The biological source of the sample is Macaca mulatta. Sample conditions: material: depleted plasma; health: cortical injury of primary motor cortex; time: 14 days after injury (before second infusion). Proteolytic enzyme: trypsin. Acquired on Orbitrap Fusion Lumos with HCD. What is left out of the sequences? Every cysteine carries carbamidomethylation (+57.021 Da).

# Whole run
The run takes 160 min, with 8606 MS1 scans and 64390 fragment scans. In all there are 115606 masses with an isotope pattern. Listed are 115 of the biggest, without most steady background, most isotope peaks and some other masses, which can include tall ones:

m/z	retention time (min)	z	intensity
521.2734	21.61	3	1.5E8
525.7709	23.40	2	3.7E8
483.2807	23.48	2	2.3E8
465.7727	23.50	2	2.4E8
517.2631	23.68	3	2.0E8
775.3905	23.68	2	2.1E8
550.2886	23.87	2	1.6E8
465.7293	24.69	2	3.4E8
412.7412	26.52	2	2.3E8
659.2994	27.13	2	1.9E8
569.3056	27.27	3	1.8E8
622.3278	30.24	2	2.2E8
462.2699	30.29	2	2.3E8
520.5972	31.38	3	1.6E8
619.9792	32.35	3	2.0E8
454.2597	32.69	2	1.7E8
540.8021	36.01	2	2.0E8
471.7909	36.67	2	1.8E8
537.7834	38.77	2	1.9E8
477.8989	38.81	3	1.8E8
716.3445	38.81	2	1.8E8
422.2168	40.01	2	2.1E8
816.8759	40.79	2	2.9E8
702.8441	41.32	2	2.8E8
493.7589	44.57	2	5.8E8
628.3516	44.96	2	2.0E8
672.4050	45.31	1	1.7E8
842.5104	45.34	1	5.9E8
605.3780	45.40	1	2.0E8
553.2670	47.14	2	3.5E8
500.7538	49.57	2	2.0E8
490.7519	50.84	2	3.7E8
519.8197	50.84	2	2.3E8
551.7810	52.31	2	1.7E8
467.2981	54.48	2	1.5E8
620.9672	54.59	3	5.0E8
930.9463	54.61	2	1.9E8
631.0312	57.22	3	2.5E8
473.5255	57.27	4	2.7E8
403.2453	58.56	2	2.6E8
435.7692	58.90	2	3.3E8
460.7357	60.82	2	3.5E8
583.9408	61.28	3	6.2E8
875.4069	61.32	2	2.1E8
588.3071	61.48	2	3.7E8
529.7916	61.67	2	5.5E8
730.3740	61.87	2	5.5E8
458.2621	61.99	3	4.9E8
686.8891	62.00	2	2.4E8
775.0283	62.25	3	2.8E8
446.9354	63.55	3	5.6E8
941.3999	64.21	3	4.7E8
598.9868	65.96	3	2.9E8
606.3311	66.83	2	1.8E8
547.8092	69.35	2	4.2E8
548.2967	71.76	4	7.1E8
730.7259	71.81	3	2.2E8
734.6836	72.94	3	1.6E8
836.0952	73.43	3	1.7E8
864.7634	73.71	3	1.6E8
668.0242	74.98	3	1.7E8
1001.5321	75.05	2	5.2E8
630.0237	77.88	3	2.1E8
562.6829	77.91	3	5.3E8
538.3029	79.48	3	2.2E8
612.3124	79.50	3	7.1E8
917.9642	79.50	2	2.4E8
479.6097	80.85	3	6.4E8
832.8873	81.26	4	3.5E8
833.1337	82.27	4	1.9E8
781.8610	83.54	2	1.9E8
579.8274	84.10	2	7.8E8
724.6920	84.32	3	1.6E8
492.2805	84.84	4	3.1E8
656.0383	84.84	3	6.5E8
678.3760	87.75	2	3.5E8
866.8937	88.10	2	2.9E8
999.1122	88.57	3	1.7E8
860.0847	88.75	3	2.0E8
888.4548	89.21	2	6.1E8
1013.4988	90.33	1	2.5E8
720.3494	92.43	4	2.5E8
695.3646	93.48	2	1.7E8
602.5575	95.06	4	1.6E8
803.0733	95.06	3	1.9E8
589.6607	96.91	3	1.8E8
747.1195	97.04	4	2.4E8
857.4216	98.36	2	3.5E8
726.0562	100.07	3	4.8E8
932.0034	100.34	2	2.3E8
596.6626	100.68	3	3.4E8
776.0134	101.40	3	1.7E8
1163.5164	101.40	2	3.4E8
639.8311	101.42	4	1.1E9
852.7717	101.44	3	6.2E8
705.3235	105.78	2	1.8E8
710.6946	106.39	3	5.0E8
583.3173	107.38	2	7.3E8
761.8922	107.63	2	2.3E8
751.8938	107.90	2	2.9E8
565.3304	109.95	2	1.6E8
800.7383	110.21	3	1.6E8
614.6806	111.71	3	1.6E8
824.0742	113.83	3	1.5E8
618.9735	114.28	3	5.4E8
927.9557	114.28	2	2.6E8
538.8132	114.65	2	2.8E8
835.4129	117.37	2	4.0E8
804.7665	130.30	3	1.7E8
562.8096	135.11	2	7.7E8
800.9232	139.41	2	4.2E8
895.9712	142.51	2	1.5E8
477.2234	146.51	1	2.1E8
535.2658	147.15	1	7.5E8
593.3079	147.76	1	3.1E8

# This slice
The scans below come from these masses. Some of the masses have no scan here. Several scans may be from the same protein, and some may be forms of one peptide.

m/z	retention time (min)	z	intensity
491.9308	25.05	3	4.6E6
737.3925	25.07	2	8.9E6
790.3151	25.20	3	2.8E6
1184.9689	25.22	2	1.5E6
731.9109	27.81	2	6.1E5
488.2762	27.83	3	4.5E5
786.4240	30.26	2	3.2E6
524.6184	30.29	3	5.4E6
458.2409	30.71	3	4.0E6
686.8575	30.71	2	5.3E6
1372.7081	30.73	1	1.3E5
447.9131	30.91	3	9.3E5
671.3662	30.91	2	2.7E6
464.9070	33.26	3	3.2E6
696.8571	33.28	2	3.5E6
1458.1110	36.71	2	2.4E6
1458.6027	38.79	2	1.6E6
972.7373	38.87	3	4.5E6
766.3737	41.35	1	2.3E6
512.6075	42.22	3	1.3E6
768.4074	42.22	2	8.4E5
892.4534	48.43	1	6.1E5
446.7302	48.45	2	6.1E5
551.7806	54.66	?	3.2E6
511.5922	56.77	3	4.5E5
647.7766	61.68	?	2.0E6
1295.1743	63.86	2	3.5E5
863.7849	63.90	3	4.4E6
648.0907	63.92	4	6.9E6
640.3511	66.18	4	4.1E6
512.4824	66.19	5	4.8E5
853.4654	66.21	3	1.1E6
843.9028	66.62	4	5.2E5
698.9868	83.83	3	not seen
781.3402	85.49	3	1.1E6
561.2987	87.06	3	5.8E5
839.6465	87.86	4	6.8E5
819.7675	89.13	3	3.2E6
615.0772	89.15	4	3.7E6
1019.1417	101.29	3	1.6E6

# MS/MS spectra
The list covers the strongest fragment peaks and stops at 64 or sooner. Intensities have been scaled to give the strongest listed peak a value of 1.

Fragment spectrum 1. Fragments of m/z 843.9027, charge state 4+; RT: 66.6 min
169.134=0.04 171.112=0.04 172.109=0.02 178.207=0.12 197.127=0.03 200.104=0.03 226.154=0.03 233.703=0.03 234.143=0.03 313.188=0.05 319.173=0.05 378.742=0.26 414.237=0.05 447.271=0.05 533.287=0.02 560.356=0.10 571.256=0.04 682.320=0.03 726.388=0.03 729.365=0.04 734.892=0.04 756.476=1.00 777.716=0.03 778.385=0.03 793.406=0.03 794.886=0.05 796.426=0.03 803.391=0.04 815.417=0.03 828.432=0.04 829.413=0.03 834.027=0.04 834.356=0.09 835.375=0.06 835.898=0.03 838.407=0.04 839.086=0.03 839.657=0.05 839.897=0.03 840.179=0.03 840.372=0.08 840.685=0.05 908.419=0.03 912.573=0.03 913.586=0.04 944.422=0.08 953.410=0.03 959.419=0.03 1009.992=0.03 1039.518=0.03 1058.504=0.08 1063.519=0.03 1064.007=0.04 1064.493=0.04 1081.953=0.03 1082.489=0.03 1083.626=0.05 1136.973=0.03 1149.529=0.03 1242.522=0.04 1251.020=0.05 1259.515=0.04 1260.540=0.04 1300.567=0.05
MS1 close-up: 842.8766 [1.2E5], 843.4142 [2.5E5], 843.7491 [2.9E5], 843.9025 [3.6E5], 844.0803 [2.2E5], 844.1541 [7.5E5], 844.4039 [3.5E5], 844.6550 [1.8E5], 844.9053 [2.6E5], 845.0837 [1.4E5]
Matched peaks: 319.173 -> y3 | 447.271 -> y4 | 560.356 -> y5 | 756.476 -> y7 | 378.742 -> y7 2+ | 912.573 -> y9 | 1083.626 -> y11 | 734.892 -> y14 2+ | 1058.504 -> y28 3+ | 200.104 -> b2 | 313.188 -> b3 | 1259.515 -> b22 2+ | 726.388 -> y14-NH3 2+ | 944.422 -> b16-NH3 2+ | 1136.973 -> b19-NH3 2+ | 1251.020 -> b22-NH3 2+ | 1300.567 -> b23-NH3 2+ | 172.109 -> a2 | 839.657 -> p-NH3 4+ | 169.134 -> int. VP-CO | 197.127 -> int. VP
Match: QALEEFQKEVSSCHCAPCQGNGVPVLKGSR
Confidence: highly likely, 90%
Other possibilities: none in contention
Protein: Complement component C8 beta chain (C8B, A0A1D5RJJ1)

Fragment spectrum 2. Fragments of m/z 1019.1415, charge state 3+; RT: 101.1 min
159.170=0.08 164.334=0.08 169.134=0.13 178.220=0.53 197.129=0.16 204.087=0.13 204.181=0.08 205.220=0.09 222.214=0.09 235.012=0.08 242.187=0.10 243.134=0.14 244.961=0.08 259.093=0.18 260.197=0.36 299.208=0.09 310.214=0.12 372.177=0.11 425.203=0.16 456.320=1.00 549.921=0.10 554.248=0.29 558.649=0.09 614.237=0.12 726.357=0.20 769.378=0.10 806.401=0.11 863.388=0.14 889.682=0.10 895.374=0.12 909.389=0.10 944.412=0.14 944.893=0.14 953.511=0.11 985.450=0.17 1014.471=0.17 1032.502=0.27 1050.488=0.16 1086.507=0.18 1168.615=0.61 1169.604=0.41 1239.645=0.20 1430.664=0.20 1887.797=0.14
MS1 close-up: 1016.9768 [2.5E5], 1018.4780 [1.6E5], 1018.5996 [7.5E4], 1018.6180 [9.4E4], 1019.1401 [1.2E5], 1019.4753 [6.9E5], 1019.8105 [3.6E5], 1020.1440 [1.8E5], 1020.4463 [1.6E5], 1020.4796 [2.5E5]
Matched peaks: 260.197 -> y2 | 456.320 -> y4 | 1168.615 -> y11 | 1239.645 -> y12 | 985.450 -> y18 2+ | 425.203 -> b4 | 554.248 -> b5 | 1086.507 -> b9 | 1887.797 -> b16 | 944.412 -> b16 2+ | 242.187 -> y2-H2O | 310.214 -> int. PVL | 372.177 -> int. LEE | 614.237 -> int. PCQGNG
Match: (-17.03)-QALEEFQKEVSSCHCAPCQGNGVPVLK
Confidence: highly likely, 90%
Other possibilities: none in contention
Protein: Complement component C8 beta chain (C8B, A0A1D5RJJ1)

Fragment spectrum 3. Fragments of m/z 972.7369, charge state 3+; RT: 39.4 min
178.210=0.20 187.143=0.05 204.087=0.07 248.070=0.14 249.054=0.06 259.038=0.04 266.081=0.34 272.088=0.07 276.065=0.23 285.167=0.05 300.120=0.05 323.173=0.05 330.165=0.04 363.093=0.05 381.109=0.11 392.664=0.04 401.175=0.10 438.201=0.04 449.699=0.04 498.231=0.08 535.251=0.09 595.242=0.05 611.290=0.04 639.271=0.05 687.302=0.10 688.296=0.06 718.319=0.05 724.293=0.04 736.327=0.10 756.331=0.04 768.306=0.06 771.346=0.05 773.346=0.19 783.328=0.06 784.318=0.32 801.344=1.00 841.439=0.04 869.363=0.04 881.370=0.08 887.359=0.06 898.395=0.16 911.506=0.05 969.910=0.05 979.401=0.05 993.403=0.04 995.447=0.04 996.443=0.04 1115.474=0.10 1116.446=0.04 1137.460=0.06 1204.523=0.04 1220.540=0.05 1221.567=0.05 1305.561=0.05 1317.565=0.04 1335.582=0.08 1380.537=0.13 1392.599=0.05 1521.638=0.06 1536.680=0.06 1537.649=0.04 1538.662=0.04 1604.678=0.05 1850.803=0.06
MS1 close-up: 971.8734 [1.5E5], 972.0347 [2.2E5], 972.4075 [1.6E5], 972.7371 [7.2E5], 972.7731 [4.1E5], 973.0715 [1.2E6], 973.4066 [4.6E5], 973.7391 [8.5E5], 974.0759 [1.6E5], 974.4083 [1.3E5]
Matched peaks: 266.081 -> y2 | 381.109 -> y3 | 595.242 -> y5 | 724.293 -> y6 | 979.401 -> y9 | 1380.537 -> y13 | 285.167 -> b2 | 687.302 -> b5 | 801.344 -> b6 | 401.175 -> b6 2+ | 898.395 -> b7 | 449.699 -> b7 2+ | 995.447 -> b8 | 498.231 -> b8 2+ | 1220.540 -> b10 | 1335.582 -> b11 | 1392.599 -> b12 | 1536.680 -> b14 | 248.070 -> y2-H2O | 363.093 -> y3-H2O | 783.328 -> b6-H2O | 784.318 -> b6-NH3 | 392.664 -> b6-NH3 2+ | 881.370 -> b7-NH3 | 1317.565 -> b11-H2O | 688.296 -> b12-NH3 2+ | 773.346 -> a6 | 276.065 -> int. DC | 323.173 -> int. PPQ | 330.165 -> int. TLD | 438.201 -> int. PPQN(+0.98) | 535.251 -> int. PPPQN(+0.98) | 996.443 -> b8 isotope
Match: QRQCNNPPPQN(+0.98)GGSPCSGPASETLDCS
Confidence: highly likely, 95%
Other possibilities: none in contention
Protein: Complement component C8 beta chain (C8B, A0A1D5RJJ1)

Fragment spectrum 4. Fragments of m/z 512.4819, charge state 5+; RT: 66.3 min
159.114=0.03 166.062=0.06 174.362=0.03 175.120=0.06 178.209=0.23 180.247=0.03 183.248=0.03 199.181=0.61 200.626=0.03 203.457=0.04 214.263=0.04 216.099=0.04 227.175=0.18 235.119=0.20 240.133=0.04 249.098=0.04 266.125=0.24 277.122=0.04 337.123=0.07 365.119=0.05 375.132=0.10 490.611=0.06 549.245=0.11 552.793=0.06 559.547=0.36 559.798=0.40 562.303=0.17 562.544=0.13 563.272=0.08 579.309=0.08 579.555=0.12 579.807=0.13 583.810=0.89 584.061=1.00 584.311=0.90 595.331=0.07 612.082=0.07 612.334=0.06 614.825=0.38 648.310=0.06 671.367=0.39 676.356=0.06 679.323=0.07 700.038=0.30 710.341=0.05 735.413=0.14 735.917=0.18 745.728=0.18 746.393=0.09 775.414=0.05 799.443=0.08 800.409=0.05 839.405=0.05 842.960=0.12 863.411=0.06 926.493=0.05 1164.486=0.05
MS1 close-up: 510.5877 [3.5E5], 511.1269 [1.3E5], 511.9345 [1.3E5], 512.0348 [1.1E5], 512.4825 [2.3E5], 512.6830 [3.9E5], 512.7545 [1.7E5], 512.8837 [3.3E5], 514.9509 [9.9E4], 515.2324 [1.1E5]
Matched peaks: 175.120 -> y1 | 614.825 -> y10 2+ | 671.367 -> y11 2+ | 735.413 -> y12 2+ | 490.611 -> y12 3+ | 799.443 -> y13 2+ | 842.960 -> y14 2+ | 562.303 -> y14 3+ | 595.331 -> y15 3+ | 676.356 -> y17 3+ | 700.038 -> y18 3+ | 745.728 -> y19 3+ | 227.175 -> b2 | 775.414 -> b7 | 199.181 -> a2 | 549.245 -> int. PHANE | 648.310 -> int. PHANEV | 735.917 -> y12 2+ isotope
Match: LLPHANEVSQKIGENVRELQQR
Confidence: almost certain, 99%
Other possibilities: none in contention
Protein: Apolipoprotein A-IV (APOA4, F7FQN6)

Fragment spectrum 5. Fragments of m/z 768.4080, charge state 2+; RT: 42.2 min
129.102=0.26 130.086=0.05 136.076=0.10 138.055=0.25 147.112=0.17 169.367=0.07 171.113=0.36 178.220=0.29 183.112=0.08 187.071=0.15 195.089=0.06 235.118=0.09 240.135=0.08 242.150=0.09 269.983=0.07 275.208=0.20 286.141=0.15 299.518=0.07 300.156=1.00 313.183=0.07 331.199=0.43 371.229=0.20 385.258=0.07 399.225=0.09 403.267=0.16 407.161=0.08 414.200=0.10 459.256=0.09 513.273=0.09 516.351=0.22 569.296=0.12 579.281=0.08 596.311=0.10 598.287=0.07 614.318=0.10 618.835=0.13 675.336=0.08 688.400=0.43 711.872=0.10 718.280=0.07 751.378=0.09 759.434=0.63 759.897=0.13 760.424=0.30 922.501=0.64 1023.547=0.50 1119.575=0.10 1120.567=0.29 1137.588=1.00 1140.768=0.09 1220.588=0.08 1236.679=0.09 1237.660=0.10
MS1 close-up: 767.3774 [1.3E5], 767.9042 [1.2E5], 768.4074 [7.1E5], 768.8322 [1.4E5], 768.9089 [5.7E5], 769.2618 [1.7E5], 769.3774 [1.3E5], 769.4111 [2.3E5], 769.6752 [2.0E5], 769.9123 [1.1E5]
Matched peaks: 147.112 -> y1 | 275.208 -> y2 | 403.267 -> y3 | 516.351 -> y4 | 688.400 -> y6 | 759.434 -> y7 | 922.501 -> y8 | 1023.547 -> y9 | 1137.588 -> y10 | 569.296 -> y10 2+ | 618.835 -> y11 2+ | 711.872 -> y13 2+ | 171.113 -> b2 | 300.156 -> b3 | 399.225 -> b4 | 513.273 -> b5 | 614.318 -> b6 | 129.102 -> y1-H2O | 130.086 -> y1-NH3 | 385.258 -> y3-H2O | 1119.575 -> y10-H2O | 1120.567 -> y10-NH3 | 596.311 -> b6-H2O | 371.229 -> a4 | 759.897 -> p-NH3 2+ | 187.071 -> int. GE | 242.150 -> int. LQ | 286.141 -> int. GEV | 414.200 -> int. GDLQ | 136.076 -> Imm-Y
Match: LGEVNTYAGDLQKK
Confidence: almost certain, 99%
Other possibilities: none in contention
Protein: Apolipoprotein A-IV (APOA4, F7FQN6)

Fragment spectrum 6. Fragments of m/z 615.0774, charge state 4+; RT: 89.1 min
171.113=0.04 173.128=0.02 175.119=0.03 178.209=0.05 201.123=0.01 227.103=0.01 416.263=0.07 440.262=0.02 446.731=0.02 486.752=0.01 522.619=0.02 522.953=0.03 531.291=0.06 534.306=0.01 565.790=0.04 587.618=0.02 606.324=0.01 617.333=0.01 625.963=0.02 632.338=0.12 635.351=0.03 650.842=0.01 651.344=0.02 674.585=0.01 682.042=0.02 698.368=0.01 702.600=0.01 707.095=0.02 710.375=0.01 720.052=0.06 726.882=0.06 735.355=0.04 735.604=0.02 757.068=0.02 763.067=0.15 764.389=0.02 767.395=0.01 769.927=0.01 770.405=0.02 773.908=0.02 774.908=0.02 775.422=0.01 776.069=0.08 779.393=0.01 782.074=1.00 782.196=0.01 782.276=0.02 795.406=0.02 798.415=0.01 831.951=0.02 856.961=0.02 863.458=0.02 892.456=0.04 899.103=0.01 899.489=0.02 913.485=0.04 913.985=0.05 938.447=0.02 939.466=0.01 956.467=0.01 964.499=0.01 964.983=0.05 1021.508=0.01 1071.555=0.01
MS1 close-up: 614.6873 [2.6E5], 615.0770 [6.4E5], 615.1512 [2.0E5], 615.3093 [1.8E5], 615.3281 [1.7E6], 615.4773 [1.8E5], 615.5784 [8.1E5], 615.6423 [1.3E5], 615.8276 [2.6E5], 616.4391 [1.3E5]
Matched peaks: 175.119 -> y1 | 416.263 -> y3 | 531.291 -> y4 | 632.338 -> y5 | 795.406 -> y6 | 892.456 -> y7 | 446.731 -> y7 2+ | 1021.508 -> y8 | 773.908 -> y12 2+ | 682.042 -> y16 3+ | 720.052 -> y17 3+ | 763.067 -> y18 3+ | 782.074 -> y19 3+ | 171.113 -> b2 | 798.415 -> b7 | 522.619 -> b13 3+ | 831.951 -> b14 2+ | 913.485 -> b15 2+ | 964.499 -> y15-NH3 2+ | 774.908 -> b13-NH3 2+ | 227.103 -> int. EP | 522.953 -> b13 3+ isotope | 913.985 -> b15 2+ isotope
Match: IGENVRELQQRLEPYTDQLR
Confidence: almost certain, 99%
Other possibilities: none in contention
Protein: Apolipoprotein A-IV (APOA4, F7FQN6)

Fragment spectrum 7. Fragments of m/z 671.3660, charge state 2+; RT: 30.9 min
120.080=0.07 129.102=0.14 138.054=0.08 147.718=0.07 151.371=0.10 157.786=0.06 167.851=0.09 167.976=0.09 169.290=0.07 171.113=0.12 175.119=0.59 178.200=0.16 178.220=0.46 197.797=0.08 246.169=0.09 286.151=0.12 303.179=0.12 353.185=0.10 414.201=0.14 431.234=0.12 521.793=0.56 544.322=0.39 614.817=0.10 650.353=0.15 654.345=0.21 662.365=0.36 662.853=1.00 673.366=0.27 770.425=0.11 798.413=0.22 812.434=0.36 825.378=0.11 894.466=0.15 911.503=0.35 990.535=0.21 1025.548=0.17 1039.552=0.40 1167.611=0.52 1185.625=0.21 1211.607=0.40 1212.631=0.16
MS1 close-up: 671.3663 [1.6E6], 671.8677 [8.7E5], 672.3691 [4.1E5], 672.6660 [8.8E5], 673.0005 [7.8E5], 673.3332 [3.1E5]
Against scan 6, the neutral mass is about 1115.56 Da lighter. Recurring here: scan 6's b2, b7 and y1.
Matched peaks: 175.119 -> y1 | 303.179 -> y2 | 431.234 -> y3 | 544.322 -> y4 | 673.366 -> y5 | 521.793 -> y8 2+ | 614.817 -> y10 2+ | 171.113 -> b2 | 414.201 -> b4 | 798.413 -> b7 | 911.503 -> b8 | 1039.552 -> b9 | 1167.611 -> b10 | 286.151 -> y2-NH3 | 812.434 -> y6-NH3 | 1025.548 -> y8-NH3 | 1211.607 -> y10-NH3 | 894.466 -> b8-NH3 | 662.365 -> p-H2O 2+ | 662.853 -> p-NH3 2+
Match: IGENVRELQQR
Confidence: almost certain, 99%
Other possibilities: none in contention
Protein: Apolipoprotein A-IV (APOA4, F7FQN6)

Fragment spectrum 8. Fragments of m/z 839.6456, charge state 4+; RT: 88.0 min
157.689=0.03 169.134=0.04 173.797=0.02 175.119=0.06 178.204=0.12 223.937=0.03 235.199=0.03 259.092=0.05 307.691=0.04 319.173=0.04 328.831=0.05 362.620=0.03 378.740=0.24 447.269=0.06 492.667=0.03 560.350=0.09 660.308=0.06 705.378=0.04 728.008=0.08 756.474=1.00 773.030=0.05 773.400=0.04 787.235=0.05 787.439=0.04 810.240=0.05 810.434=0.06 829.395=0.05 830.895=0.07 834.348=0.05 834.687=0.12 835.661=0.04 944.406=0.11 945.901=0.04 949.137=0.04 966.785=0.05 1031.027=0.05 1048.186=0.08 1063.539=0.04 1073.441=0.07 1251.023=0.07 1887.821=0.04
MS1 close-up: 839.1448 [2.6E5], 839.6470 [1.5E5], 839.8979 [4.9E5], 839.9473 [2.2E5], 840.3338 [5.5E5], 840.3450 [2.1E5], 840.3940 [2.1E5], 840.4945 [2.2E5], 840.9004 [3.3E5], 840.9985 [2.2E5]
Against scan 1, the neutral mass is about 17.03 Da lighter. The peaks in common include that scan's y3, y4, y5, y7 and y7 2+. Moved by the same mass, divided by the ion's charge: scan 1's b22 2+ to 1251.023.
Matched peaks: 175.119 -> y1 | 319.173 -> y3 | 447.269 -> y4 | 560.350 -> y5 | 756.474 -> y7 | 378.740 -> y7 2+ | 1887.821 -> b16 | 944.406 -> b16 2+ | 1251.023 -> b22 2+ | 834.348 -> b22 3+ | 259.092 -> int. EE | 834.687 -> b22 3+ isotope
Match: (-17.03)-QALEEFQKEVSSCHCAPCQGNGVPVLKGSR
Confidence: about even, 60%
Other possibilities: none in contention
Protein: Complement component C8 beta chain (C8B, A0A1D5RJJ1), if the peptide is right

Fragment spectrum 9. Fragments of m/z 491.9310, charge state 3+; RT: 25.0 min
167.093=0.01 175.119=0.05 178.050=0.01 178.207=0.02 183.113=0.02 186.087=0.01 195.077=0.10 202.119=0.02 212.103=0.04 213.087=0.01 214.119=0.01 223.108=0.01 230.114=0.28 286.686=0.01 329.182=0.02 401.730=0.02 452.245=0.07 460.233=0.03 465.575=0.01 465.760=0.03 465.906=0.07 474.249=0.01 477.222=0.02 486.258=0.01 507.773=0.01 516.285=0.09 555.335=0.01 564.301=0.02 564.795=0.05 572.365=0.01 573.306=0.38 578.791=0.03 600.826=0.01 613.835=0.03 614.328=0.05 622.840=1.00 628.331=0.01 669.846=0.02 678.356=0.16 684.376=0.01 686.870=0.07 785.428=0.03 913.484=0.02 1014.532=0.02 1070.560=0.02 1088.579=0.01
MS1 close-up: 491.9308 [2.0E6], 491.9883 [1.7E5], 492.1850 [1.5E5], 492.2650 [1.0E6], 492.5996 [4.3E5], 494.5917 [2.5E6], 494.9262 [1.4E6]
Matched peaks: 175.119 -> y1 | 572.365 -> y4 | 286.686 -> y4 2+ | 401.730 -> y6 2+ | 465.760 -> y7 2+ | 516.285 -> y8 2+ | 573.306 -> y9 2+ | 622.840 -> y10 2+ | 686.870 -> y11 2+ | 230.114 -> b2 | 329.182 -> b3 | 555.335 -> y4-NH3 | 684.376 -> y5-NH3 | 785.428 -> y6-NH3 | 913.484 -> y7-NH3 | 1014.532 -> y8-NH3 | 507.773 -> y8-NH3 2+ | 564.301 -> y9-H2O 2+ | 564.795 -> y9-NH3 2+ | 613.835 -> y10-H2O 2+ | 614.328 -> y10-NH3 2+ | 678.356 -> y11-NH3 2+ | 212.103 -> b2-H2O | 213.087 -> b2-NH3 | 202.119 -> a2 | 486.258 -> p-NH3 3+ | 214.119 -> int. VN
Match: TQVNTQTEQLRR
Confidence: almost certain, 99%
Other possibilities: none in contention
Protein: Apolipoprotein A-IV (APOA4, F7FQN6)

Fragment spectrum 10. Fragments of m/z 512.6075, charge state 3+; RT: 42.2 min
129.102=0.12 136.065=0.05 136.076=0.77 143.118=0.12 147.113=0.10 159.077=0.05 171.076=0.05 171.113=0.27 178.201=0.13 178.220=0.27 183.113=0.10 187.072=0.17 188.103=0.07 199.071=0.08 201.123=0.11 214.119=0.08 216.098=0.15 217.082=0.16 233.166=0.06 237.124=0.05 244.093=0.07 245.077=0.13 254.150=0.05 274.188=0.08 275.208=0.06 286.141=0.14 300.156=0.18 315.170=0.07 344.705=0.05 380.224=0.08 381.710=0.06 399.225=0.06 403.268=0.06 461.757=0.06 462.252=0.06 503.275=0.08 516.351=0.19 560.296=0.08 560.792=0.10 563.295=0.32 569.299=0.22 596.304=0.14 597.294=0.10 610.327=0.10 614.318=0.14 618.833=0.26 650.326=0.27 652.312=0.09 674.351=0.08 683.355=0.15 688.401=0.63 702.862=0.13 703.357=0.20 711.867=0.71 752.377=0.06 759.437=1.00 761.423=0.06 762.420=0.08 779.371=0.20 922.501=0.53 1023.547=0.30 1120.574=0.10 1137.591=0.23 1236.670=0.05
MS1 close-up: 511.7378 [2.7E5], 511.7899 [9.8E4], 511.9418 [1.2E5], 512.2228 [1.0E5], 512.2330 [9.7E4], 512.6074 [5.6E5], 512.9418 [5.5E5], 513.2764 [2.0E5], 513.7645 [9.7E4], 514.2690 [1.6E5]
The same neutral mass as scan 5, in a different charge state and at about the same time. Recurring here: that scan's y6, y7, y8, y9, y10, y10 2+, y11 2+ and y13 2+.
Matched peaks: 147.113 -> y1 | 275.208 -> y2 | 403.268 -> y3 | 516.351 -> y4 | 688.401 -> y6 | 344.705 -> y6 2+ | 759.437 -> y7 | 380.224 -> y7 2+ | 922.501 -> y8 | 461.757 -> y8 2+ | 1023.547 -> y9 | 1137.591 -> y10 | 569.299 -> y10 2+ | 1236.670 -> y11 | 618.833 -> y11 2+ | 683.355 -> y12 2+ | 711.867 -> y13 2+ | 171.113 -> b2 | 300.156 -> b3 | 399.225 -> b4 | 614.318 -> b6 | 129.102 -> y1-H2O | 503.275 -> y9-H2O 2+ | 1120.574 -> y10-NH3 | 560.296 -> y10-H2O 2+ | 560.792 -> y10-NH3 2+ | 610.327 -> y11-NH3 2+ | 674.351 -> y12-H2O 2+ | 702.862 -> y13-H2O 2+ | 703.357 -> y13-NH3 2+ | 596.304 -> b6-H2O | 597.294 -> b6-NH3 | 143.118 -> a2 | 159.077 -> int. GE-CO | 187.072 -> int. GE | 188.103 -> int. NT-CO | 214.119 -> int. VN | 216.098 -> int. NT | 244.093 -> int. AGD | 286.141 -> int. GEV | 315.170 -> int. VNT | 136.076 -> Imm-Y
Match: LGEVNTYAGDLQKK
Confidence: almost certain, 99%
Other possibilities: none in contention
Protein: Apolipoprotein A-IV (APOA4, F7FQN6)

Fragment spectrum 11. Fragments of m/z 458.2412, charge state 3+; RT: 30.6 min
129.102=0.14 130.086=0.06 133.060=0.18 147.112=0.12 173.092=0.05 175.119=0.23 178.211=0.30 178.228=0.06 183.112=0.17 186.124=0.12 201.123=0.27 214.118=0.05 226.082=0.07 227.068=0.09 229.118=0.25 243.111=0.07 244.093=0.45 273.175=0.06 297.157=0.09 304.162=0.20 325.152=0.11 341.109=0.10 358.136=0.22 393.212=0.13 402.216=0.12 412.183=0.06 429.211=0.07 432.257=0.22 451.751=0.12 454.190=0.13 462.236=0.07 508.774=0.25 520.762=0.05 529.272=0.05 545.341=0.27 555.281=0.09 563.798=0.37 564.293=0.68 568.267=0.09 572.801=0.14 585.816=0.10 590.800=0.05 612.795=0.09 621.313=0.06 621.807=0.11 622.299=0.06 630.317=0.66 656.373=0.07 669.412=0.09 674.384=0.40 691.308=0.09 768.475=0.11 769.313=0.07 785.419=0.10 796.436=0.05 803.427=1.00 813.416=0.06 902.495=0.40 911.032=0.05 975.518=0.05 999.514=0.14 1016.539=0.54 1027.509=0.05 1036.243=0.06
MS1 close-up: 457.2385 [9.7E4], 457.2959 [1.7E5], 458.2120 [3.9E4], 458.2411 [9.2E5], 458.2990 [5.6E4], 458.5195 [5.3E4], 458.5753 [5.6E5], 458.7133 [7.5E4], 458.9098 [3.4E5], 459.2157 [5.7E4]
Matched peaks: 175.119 -> y1 | 304.162 -> y2 | 432.257 -> y3 | 545.341 -> y4 | 273.175 -> y4 2+ | 674.384 -> y5 | 803.427 -> y6 | 402.216 -> y6 2+ | 902.495 -> y7 | 451.751 -> y7 2+ | 1016.539 -> y8 | 508.774 -> y8 2+ | 572.801 -> y9 2+ | 630.317 -> y10 2+ | 229.118 -> b2 | 656.373 -> y5-H2O | 785.419 -> y6-H2O | 393.212 -> y6-H2O 2+ | 999.514 -> y8-NH3 | 563.798 -> y9-H2O 2+ | 564.293 -> y9-NH3 2+ | 621.313 -> y10-H2O 2+ | 621.807 -> y10-NH3 2+ | 454.190 -> b4-NH3 | 590.800 -> b10-H2O 2+ | 201.123 -> a2 | 186.124 -> int. NV-CO | 214.118 -> int. NV | 243.111 -> int. QN | 244.093 -> int. DQ | 358.136 -> int. DQN
Match: IDQNVEELKER
Confidence: almost certain, 99%
Other possibilities: none in contention
Protein: a variant or close relative of Apolipoprotein A-IV (APOA4, F7FQN6)

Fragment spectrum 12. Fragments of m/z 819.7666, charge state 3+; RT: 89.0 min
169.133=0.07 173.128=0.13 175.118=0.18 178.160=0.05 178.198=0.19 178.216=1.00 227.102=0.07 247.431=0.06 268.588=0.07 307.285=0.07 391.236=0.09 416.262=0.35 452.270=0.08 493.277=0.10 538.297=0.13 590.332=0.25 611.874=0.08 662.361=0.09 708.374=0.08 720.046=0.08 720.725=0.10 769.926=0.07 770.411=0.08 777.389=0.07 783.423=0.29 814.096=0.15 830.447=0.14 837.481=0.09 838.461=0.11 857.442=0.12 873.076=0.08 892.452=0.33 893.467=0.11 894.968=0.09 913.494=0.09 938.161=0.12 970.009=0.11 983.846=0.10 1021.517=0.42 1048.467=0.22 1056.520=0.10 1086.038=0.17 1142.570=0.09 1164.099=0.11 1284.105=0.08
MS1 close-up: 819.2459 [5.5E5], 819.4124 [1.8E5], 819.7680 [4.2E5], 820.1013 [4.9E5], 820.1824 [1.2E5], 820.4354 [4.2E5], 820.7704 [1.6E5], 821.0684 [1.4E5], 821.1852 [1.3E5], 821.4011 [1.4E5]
Same neutral mass as scan 6, in a different charge state and at about the same time. The peaks in common include scan 6's y1, y3, y7 and y17 3+.
Matched peaks: 175.118 -> y1 | 416.262 -> y3 | 892.452 -> y7 | 830.447 -> y13 2+ | 894.968 -> y14 2+ | 720.046 -> y17 3+ | 662.361 -> b11 2+ | 783.423 -> b13 2+ | 1021.517 -> b17 2+ | 777.389 -> y6-H2O | 1164.099 -> y19-NH3 2+ | 814.096 -> p-NH3 3+
Match: IGENVRELQQRLEPYTDQLR
Confidence: highly likely, 90%
Other possibilities: none in contention
Protein: Apolipoprotein A-IV (APOA4, F7FQN6)

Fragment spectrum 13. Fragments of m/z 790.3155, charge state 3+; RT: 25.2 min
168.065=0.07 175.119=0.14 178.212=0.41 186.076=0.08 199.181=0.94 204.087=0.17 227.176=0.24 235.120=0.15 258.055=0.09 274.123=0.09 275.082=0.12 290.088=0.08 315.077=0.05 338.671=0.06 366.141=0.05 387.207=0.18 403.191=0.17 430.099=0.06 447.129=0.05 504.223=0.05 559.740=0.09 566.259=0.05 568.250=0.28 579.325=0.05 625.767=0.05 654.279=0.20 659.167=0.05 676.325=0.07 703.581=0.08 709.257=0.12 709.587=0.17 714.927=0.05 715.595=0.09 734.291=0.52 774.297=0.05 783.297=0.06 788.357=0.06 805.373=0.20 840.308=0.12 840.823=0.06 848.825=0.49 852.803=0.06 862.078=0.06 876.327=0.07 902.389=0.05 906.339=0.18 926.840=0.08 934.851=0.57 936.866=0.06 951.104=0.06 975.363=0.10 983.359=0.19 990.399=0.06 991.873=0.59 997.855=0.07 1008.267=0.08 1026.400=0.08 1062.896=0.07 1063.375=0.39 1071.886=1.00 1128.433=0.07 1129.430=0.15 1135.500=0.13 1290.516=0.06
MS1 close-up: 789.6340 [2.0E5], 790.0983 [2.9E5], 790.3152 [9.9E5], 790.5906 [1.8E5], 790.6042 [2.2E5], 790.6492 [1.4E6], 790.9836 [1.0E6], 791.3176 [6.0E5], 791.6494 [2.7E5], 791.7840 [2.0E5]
Matched peaks: 175.119 -> y1 | 338.671 -> y5 2+ | 805.373 -> y6 | 403.191 -> y6 2+ | 504.223 -> y8 2+ | 1135.500 -> y9 | 568.250 -> y9 2+ | 625.767 -> y10 2+ | 654.279 -> y11 2+ | 734.291 -> y12 2+ | 848.825 -> y14 2+ | 906.339 -> y15 2+ | 934.851 -> y16 2+ | 991.873 -> y17 2+ | 1071.886 -> y18 2+ | 714.927 -> y18 3+ | 1128.433 -> y19 2+ | 227.176 -> b2 | 387.207 -> b3 | 902.389 -> y7-H2O | 559.740 -> y9-NH3 2+ | 1290.516 -> y11-NH3 | 783.297 -> y13-NH3 2+ | 840.308 -> y14-NH3 2+ | 983.359 -> y17-NH3 2+ | 1063.375 -> y18-NH3 2+ | 199.181 -> a2 | 274.123 -> int. LC | 275.082 -> int. CN | 447.129 -> int. CNGD
Match: LLCNGDNDCGDQSDEANCRR
Confidence: almost certain, 99%
Other possibilities: none in contention
Protein: Complement component C8 beta chain (C8B, A0A1D5RJJ1)

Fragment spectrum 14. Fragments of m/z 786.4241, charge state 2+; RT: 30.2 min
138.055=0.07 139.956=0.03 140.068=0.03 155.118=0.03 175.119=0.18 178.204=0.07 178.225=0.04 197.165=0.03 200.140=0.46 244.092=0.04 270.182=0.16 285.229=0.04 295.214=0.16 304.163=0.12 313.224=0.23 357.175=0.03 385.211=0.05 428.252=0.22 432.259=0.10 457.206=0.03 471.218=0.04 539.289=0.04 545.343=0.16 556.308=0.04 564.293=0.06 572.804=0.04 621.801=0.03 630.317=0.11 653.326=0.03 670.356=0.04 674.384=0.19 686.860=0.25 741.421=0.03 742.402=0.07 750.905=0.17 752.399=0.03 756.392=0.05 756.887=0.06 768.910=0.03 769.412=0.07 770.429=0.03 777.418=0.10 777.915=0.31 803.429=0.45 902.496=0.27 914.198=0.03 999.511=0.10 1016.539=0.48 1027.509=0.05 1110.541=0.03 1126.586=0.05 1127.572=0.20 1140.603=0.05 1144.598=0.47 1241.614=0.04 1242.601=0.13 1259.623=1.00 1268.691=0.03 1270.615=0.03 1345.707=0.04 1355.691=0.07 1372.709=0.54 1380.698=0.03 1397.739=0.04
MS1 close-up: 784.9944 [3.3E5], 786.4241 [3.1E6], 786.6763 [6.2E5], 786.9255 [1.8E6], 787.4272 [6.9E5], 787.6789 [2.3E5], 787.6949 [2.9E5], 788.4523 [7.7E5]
Compared with scan 11, the neutral mass is about 199.13 Da heavier. Shared peaks include scan 11's y3, y4, y5, y6, y7, y8, y9 2+ and y10 2+. Shifted by that mass: that scan's b2 to 428.252 (b4 here).
Matched peaks: 175.119 -> y1 | 304.163 -> y2 | 432.259 -> y3 | 545.343 -> y4 | 674.384 -> y5 | 803.429 -> y6 | 902.496 -> y7 | 1016.539 -> y8 | 1144.598 -> y9 | 572.804 -> y9 2+ | 1259.623 -> y10 | 630.317 -> y10 2+ | 1372.709 -> y11 | 686.860 -> y11 2+ | 750.905 -> y12 2+ | 200.140 -> b2 | 313.224 -> b3 | 428.252 -> b4 | 556.308 -> b5 | 670.356 -> b6 | 385.211 -> b7 2+ | 1027.509 -> b9 | 1140.603 -> b10 | 1268.691 -> b11 | 1397.739 -> b12 | 999.511 -> y8-NH3 | 1126.586 -> y9-H2O | 1127.572 -> y9-NH3 | 564.293 -> y9-NH3 2+ | 1241.614 -> y10-H2O | 1242.601 -> y10-NH3 | 621.801 -> y10-NH3 2+ | 1355.691 -> y11-NH3 | 295.214 -> b3-H2O | 539.289 -> b5-NH3 | 653.326 -> b6-NH3 | 752.399 -> b7-NH3 | 1380.698 -> b12-NH3 | 285.229 -> a3 | 777.418 -> p-H2O 2+ | 777.915 -> p-NH3 2+ | 244.092 -> int. DQ | 357.175 -> int. IDQ | 457.206 -> int. DQNV | 471.218 -> int. IDQN
Match: AKIDQNVEELKER
Confidence: almost certain, 99%
Other possibilities: none in contention
Protein: a variant or close relative of Apolipoprotein A-IV (APOA4, F7FQN6)

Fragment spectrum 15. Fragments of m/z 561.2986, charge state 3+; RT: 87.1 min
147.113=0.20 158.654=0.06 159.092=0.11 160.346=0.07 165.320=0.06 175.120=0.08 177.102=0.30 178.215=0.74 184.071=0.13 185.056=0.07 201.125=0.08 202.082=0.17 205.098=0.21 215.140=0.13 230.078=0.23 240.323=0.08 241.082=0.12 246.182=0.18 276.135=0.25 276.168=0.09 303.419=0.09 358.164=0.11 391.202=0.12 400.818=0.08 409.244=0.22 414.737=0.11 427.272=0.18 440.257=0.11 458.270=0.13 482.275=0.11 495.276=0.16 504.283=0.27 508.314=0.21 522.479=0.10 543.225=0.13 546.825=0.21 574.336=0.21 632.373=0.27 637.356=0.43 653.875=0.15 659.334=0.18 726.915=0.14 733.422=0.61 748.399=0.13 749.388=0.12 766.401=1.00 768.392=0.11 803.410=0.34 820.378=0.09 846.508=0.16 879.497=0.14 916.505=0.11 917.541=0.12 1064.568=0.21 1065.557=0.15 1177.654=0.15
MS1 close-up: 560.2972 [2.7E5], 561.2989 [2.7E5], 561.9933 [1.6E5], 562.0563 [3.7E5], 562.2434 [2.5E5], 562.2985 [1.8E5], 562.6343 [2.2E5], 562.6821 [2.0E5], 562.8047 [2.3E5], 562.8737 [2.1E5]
Matched peaks: 147.113 -> y1 | 246.182 -> y2 | 409.244 -> y3 | 508.314 -> y4 | 637.356 -> y5 | 766.401 -> y6 | 879.497 -> y7 | 504.283 -> y9 2+ | 1064.568 -> y10 | 1177.654 -> y11 | 726.915 -> y13 2+ | 230.078 -> b2 | 803.410 -> b8 | 916.505 -> b9 | 768.392 -> b14 2+ | 748.399 -> y6-H2O | 495.276 -> y9-H2O 2+ | 202.082 -> a2 | 358.164 -> int. EEV | 391.202 -> int. DFK
Match: NDFKIGGAIEEVYVK
Confidence: almost certain, 99%
Other possibilities: none in contention
Protein: Complement component C8 beta chain (C8B, A0A1D5RJJ1)

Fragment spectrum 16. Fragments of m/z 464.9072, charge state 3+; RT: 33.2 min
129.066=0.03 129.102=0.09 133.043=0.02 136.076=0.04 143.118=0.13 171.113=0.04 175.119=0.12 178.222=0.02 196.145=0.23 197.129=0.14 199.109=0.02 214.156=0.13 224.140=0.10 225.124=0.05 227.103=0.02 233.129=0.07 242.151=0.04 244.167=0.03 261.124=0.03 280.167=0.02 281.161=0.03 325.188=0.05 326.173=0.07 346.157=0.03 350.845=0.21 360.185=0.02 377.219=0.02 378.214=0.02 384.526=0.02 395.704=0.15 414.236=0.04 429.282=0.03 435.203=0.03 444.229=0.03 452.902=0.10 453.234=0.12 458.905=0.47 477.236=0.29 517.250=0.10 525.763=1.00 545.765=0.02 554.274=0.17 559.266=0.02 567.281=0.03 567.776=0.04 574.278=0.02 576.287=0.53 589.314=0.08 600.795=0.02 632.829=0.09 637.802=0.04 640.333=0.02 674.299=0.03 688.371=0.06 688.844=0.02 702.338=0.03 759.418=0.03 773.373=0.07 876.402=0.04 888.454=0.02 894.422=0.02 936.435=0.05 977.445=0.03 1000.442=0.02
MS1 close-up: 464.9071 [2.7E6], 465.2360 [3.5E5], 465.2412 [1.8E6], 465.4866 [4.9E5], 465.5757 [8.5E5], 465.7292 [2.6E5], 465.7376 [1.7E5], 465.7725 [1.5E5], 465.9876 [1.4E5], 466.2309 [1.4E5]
Matched peaks: 175.119 -> y1 | 435.203 -> y3 | 360.185 -> y5 2+ | 395.704 -> y6 2+ | 477.236 -> y7 2+ | 525.763 -> y8 2+ | 350.845 -> y8 3+ | 576.287 -> y9 2+ | 384.526 -> y9 3+ | 632.829 -> y10 2+ | 242.151 -> b2 | 574.278 -> y4-NH3 | 702.338 -> y5-NH3 | 773.373 -> y6-NH3 | 936.435 -> y7-NH3 | 517.250 -> y8-NH3 2+ | 567.281 -> y9-H2O 2+ | 567.776 -> y9-NH3 2+ | 224.140 -> b2-H2O | 225.124 -> b2-NH3 | 325.188 -> b3-H2O | 326.173 -> b3-NH3 | 600.795 -> b10-H2O 2+ | 214.156 -> a2 | 458.905 -> p-H2O 3+ | 171.113 -> int. TP-CO | 199.109 -> int. TP | 233.129 -> int. PY-CO | 261.124 -> int. PY | 136.076 -> Imm-Y
Match: QLTPYAQRMER
Confidence: almost certain, 99%
Other possibilities: none in contention
Protein: Apolipoprotein A-IV (APOA4, F7FQN6)

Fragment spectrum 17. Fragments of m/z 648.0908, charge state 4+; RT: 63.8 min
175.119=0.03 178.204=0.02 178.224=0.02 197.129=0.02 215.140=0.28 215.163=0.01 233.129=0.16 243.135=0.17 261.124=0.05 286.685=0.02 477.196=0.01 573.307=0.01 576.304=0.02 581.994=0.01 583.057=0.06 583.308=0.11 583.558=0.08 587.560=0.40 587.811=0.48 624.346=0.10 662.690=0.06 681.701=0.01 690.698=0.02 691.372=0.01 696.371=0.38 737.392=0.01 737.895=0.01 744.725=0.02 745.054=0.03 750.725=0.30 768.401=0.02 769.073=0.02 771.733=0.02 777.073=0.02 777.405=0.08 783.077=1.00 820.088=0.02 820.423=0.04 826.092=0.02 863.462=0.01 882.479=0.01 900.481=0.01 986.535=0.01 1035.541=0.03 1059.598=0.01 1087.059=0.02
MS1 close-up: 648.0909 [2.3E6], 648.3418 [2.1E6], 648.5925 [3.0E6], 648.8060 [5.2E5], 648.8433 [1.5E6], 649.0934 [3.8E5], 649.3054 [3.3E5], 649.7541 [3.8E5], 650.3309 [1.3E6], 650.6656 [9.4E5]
Against scan 9, this peptide measures about 1115.56 Da heavier. The peaks in common include scan 9's y1, y4 2+ and y9 2+.
Matched peaks: 175.119 -> y1 | 286.685 -> y4 2+ | 573.307 -> y9 2+ | 737.392 -> y12 2+ | 624.346 -> y15 3+ | 662.690 -> y16 3+ | 696.371 -> y17 3+ | 750.725 -> y18 3+ | 783.077 -> y19 3+ | 587.560 -> y19 4+ | 826.092 -> y20 3+ | 243.135 -> b2 | 1035.541 -> y17-NH3 2+ | 215.140 -> a2 | 233.129 -> int. PY-CO | 261.124 -> int. PY | 477.196 -> int. PYTD | 587.811 -> y19 4+ isotope | 737.895 -> y12 2+ isotope
Match: LEPYTDQLRTQVNTQTEQLRR
Confidence: almost certain, 99%
Other possibilities: none in contention
Protein: Apolipoprotein A-IV (APOA4, F7FQN6)

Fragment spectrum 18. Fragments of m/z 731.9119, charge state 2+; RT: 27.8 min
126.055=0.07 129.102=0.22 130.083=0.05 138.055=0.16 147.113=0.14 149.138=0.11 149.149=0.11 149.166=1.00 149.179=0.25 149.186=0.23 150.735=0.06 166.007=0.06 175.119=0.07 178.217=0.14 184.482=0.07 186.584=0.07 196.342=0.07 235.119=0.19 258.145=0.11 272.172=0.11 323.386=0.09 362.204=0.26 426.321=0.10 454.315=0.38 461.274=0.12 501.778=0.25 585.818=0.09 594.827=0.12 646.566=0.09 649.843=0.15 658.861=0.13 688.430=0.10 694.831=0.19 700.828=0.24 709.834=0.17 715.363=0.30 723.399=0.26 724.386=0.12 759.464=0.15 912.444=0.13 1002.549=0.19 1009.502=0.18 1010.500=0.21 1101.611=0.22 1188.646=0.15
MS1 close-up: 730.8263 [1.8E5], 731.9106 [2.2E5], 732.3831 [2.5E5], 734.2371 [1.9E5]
Matched peaks: 147.113 -> y1 | 362.204 -> y3 | 461.274 -> y4 | 912.444 -> y8 | 1009.502 -> y9 | 454.315 -> b4 | 688.430 -> b6 | 759.464 -> b7 | 1002.549 -> b9 | 501.778 -> b9 2+ | 1101.611 -> b10 | 1188.646 -> b11 | 594.827 -> b11 2+ | 658.861 -> b12 2+ | 129.102 -> y1-H2O | 258.145 -> y2-NH3 | 585.818 -> b11-H2O 2+ | 649.843 -> b12-H2O 2+ | 426.321 -> a4 | 723.399 -> p-NH3 2+ | 235.119 -> int. PH | 1010.500 -> y9 isotope
Match: ARLLPHANEVSQK
Confidence: almost certain, 99%
Other possibilities: none in contention
Protein: Apolipoprotein A-IV (APOA4, F7FQN6)

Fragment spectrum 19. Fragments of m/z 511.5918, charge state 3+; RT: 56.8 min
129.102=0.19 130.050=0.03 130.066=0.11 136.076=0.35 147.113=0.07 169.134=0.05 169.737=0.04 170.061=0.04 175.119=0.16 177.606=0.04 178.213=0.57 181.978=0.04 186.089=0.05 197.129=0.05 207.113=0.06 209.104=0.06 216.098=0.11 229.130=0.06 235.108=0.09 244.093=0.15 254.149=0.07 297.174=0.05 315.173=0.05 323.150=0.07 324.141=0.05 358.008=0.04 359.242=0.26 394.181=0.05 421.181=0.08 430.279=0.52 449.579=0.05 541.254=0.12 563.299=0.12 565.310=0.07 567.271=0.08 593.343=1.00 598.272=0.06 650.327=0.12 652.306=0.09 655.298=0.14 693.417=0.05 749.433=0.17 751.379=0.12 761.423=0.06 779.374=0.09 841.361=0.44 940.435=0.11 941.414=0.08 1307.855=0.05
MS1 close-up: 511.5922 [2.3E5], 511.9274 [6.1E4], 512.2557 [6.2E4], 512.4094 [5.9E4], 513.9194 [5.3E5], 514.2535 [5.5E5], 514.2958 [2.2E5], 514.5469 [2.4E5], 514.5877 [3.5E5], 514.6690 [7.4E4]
Matched peaks: 175.119 -> y1 | 359.242 -> y3 | 430.279 -> y4 | 593.343 -> y5 | 297.174 -> y5 2+ | 749.433 -> y7 | 209.104 -> b2 | 323.150 -> b3 | 394.181 -> b4 | 541.254 -> b5 | 598.272 -> b6 | 655.298 -> b7 | 841.361 -> b9 | 421.181 -> b9 2+ | 940.435 -> b10 | 229.130 -> y2-NH3 | 186.089 -> int. NA | 207.113 -> int. YA-CO | 235.108 -> int. YA | 244.093 -> int. GGE | 136.076 -> Imm-Y
Match: AHNAFGGEGVYAIAR
Confidence: almost certain, 99%
Other possibilities: none in contention
Protein: Proprotein convertase subtilisin/kexin type 9 (PCSK9, A8T666)

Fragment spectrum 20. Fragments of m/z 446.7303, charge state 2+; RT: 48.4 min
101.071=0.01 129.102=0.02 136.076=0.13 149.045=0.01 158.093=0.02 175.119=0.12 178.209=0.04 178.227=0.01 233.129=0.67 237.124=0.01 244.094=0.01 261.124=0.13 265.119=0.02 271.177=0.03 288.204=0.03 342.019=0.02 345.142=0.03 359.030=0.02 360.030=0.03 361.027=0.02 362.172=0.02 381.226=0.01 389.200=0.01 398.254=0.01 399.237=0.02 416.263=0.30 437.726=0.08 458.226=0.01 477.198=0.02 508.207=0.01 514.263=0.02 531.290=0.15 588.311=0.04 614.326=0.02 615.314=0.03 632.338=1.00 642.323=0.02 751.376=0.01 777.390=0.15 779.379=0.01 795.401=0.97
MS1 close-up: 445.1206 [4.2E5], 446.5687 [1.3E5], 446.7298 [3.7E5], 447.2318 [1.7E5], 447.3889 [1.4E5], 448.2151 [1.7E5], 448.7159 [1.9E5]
Relative to scan 6, the neutral mass is about 1564.83 Da lighter. Recurring here: that scan's y1, y3, y4, y5 and y6.
Matched peaks: 175.119 -> y1 | 288.204 -> y2 | 416.263 -> y3 | 531.290 -> y4 | 632.338 -> y5 | 795.401 -> y6 | 261.124 -> b2 | 362.172 -> b3 | 477.198 -> b4 | 158.093 -> y1-NH3 | 271.177 -> y2-NH3 | 398.254 -> y3-H2O | 399.237 -> y3-NH3 | 514.263 -> y4-NH3 | 614.326 -> y5-H2O | 615.314 -> y5-NH3 | 777.390 -> y6-H2O | 389.200 -> y6-H2O 2+ | 233.129 -> a2 | 437.726 -> p-H2O 2+ | 237.124 -> int. YT-CO | 244.094 -> int. DQ | 265.119 -> int. YT | 345.142 -> int. TDQ | 458.226 -> int. TDQL | 508.207 -> int. YTDQ | 101.071 -> Imm-Q | 136.076 -> Imm-Y
Match: PYTDQLR
Confidence: almost certain, 99%
Other possibilities: none in contention
Protein: Apolipoprotein A-IV (APOA4, F7FQN6)

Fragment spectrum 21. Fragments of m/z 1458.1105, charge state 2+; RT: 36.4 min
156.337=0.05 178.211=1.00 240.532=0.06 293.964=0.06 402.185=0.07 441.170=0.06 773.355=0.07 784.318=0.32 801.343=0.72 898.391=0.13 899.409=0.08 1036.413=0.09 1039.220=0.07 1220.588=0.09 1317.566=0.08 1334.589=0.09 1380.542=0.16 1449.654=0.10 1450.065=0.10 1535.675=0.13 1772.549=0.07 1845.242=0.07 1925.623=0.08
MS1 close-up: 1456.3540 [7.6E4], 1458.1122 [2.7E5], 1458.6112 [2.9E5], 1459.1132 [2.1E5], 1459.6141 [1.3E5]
Against scan 3, this peptide measures about 0.98 Da lighter. Recurring here: that scan's b6, b7 and y13. Moved by the same mass: that scan's b11 to 1334.589, b14 to 1535.675.
Matched peaks: 1036.413 -> y10 | 1380.542 -> y13 | 801.343 -> b6 | 898.391 -> b7 | 1334.589 -> b11 | 1535.675 -> b14 | 784.318 -> b6-NH3 | 1317.566 -> b11-NH3
Match: QRQCNNPPPQNGGSPCSGPASETLDCS
Confidence: about even, 60%
Other possibilities: none in contention
Protein: Complement component C8 beta chain (C8B, A0A1D5RJJ1), if the peptide is right

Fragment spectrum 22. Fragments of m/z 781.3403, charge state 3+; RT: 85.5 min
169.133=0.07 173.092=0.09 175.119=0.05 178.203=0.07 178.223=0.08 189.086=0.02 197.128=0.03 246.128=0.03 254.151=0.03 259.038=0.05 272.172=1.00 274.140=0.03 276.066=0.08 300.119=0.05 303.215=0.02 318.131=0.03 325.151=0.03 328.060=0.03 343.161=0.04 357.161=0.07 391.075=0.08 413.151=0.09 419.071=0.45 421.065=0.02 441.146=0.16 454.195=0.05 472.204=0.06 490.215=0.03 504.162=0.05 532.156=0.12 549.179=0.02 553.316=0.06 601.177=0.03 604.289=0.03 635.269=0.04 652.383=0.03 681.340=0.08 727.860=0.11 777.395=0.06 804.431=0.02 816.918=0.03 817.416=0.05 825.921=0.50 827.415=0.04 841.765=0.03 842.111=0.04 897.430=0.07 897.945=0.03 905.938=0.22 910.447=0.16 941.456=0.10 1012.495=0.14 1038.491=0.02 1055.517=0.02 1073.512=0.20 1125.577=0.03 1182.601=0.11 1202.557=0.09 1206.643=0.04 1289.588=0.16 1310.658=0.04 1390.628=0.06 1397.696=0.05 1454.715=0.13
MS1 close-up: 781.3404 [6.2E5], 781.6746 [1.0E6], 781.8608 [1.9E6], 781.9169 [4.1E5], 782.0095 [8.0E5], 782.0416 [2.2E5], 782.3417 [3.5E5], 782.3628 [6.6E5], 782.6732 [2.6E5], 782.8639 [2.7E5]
Matched peaks: nothing assigned
Match: unknown

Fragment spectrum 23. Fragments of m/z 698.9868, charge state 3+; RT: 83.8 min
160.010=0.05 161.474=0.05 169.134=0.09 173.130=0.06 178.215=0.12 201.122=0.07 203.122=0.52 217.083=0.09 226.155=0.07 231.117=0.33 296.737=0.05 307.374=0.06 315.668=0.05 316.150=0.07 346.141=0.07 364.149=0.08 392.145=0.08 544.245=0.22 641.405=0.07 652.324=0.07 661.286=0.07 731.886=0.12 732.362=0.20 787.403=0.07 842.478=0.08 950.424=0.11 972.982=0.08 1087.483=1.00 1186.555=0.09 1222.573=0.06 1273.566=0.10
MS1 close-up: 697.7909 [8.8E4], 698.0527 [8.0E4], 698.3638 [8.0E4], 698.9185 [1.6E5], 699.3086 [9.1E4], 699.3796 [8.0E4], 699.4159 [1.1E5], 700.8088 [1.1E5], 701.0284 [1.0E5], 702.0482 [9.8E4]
Matched peaks: 1087.483 -> y9 | 544.245 -> y9 2+ | 1186.555 -> y10 | 231.117 -> b2 | 203.122 -> a2 | 173.130 -> int. VT-CO | 201.122 -> int. VT | 217.083 -> int. TD | 316.150 -> int. VTD | 346.141 -> int. TDF-H2O | 364.149 -> int. TDF | 392.145 -> int. DFE
Match: VMVTDFESVPEEDGTRFH
Confidence: about even, 60%
Other possibilities: none in contention
Protein: Proprotein convertase subtilisin/kexin type 9 (PCSK9, A8T666), if the peptide is right

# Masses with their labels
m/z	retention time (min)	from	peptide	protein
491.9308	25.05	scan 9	TQVNTQTEQLRR	APOA4
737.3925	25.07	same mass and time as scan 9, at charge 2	TQVNTQTEQLRR	APOA4
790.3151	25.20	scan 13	LLCNGDNDCGDQSDEANCRR	C8B
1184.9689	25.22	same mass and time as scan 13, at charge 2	LLCNGDNDCGDQSDEANCRR	C8B
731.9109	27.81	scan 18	ARLLPHANEVSQK	APOA4
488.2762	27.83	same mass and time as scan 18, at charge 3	ARLLPHANEVSQK	APOA4
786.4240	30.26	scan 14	AKIDQNVEELKER	a variant or close relative of APOA4
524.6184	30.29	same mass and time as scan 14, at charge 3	AKIDQNVEELKER	a variant or close relative of APOA4
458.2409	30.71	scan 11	IDQNVEELKER	a variant or close relative of APOA4
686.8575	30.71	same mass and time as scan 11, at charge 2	IDQNVEELKER	a variant or close relative of APOA4
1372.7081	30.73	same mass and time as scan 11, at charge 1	IDQNVEELKER	a variant or close relative of APOA4
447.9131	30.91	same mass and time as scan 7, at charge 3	IGENVRELQQR	APOA4
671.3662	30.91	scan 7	IGENVRELQQR	APOA4
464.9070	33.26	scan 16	QLTPYAQRMER	APOA4
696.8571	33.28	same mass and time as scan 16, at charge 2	QLTPYAQRMER	APOA4
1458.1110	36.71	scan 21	QRQCNNPPPQNGGSPCSGPASETLDCS (uncertain)	C8B, if the peptide is right
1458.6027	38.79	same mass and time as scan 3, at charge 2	QRQCNNPPPQN(+0.98)GGSPCSGPASETLDCS	C8B
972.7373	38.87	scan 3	QRQCNNPPPQN(+0.98)GGSPCSGPASETLDCS	C8B
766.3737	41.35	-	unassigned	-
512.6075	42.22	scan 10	LGEVNTYAGDLQKK	APOA4
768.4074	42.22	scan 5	LGEVNTYAGDLQKK	APOA4
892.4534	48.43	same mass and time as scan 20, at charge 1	PYTDQLR	APOA4
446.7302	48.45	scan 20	PYTDQLR	APOA4
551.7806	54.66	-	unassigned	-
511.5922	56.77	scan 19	AHNAFGGEGVYAIAR	PCSK9
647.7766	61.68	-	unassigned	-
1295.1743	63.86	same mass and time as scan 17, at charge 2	LEPYTDQLRTQVNTQTEQLRR	APOA4
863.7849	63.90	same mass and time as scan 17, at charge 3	LEPYTDQLRTQVNTQTEQLRR	APOA4
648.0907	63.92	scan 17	LEPYTDQLRTQVNTQTEQLRR	APOA4
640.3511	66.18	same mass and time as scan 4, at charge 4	LLPHANEVSQKIGENVRELQQR	APOA4
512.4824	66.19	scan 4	LLPHANEVSQKIGENVRELQQR	APOA4
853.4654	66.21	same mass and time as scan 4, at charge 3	LLPHANEVSQKIGENVRELQQR	APOA4
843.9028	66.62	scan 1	QALEEFQKEVSSCHCAPCQGNGVPVLKGSR	C8B
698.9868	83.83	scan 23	VMVTDFESVPEEDGTRFH (uncertain)	PCSK9, if the peptide is right
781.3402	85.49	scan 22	unassigned	-
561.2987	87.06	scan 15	NDFKIGGAIEEVYVK	C8B
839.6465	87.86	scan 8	(-17.03)-QALEEFQKEVSSCHCAPCQGNGVPVLKGSR (uncertain)	C8B, if the peptide is right
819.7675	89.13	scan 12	IGENVRELQQRLEPYTDQLR	APOA4
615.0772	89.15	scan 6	IGENVRELQQRLEPYTDQLR	APOA4
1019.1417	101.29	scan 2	(-17.03)-QALEEFQKEVSSCHCAPCQGNGVPVLK	C8B

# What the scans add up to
- Scans 1, 2, 3, 13 and 15: 5 peptides of Complement component C8 beta chain (C8B, A0A1D5RJJ1). These scans cover residues 138-157, 381-395, 491-520 and 565-591 of its 591 residues. Scans 8 and 21 may belong here too.
- Scans 4, 5, 6, 7, 9, 10, 11, 12, 14, 16, 17, 18 and 20: 11 peptides of Apolipoprotein A-IV (APOA4, F7FQN6) or of its close relatives.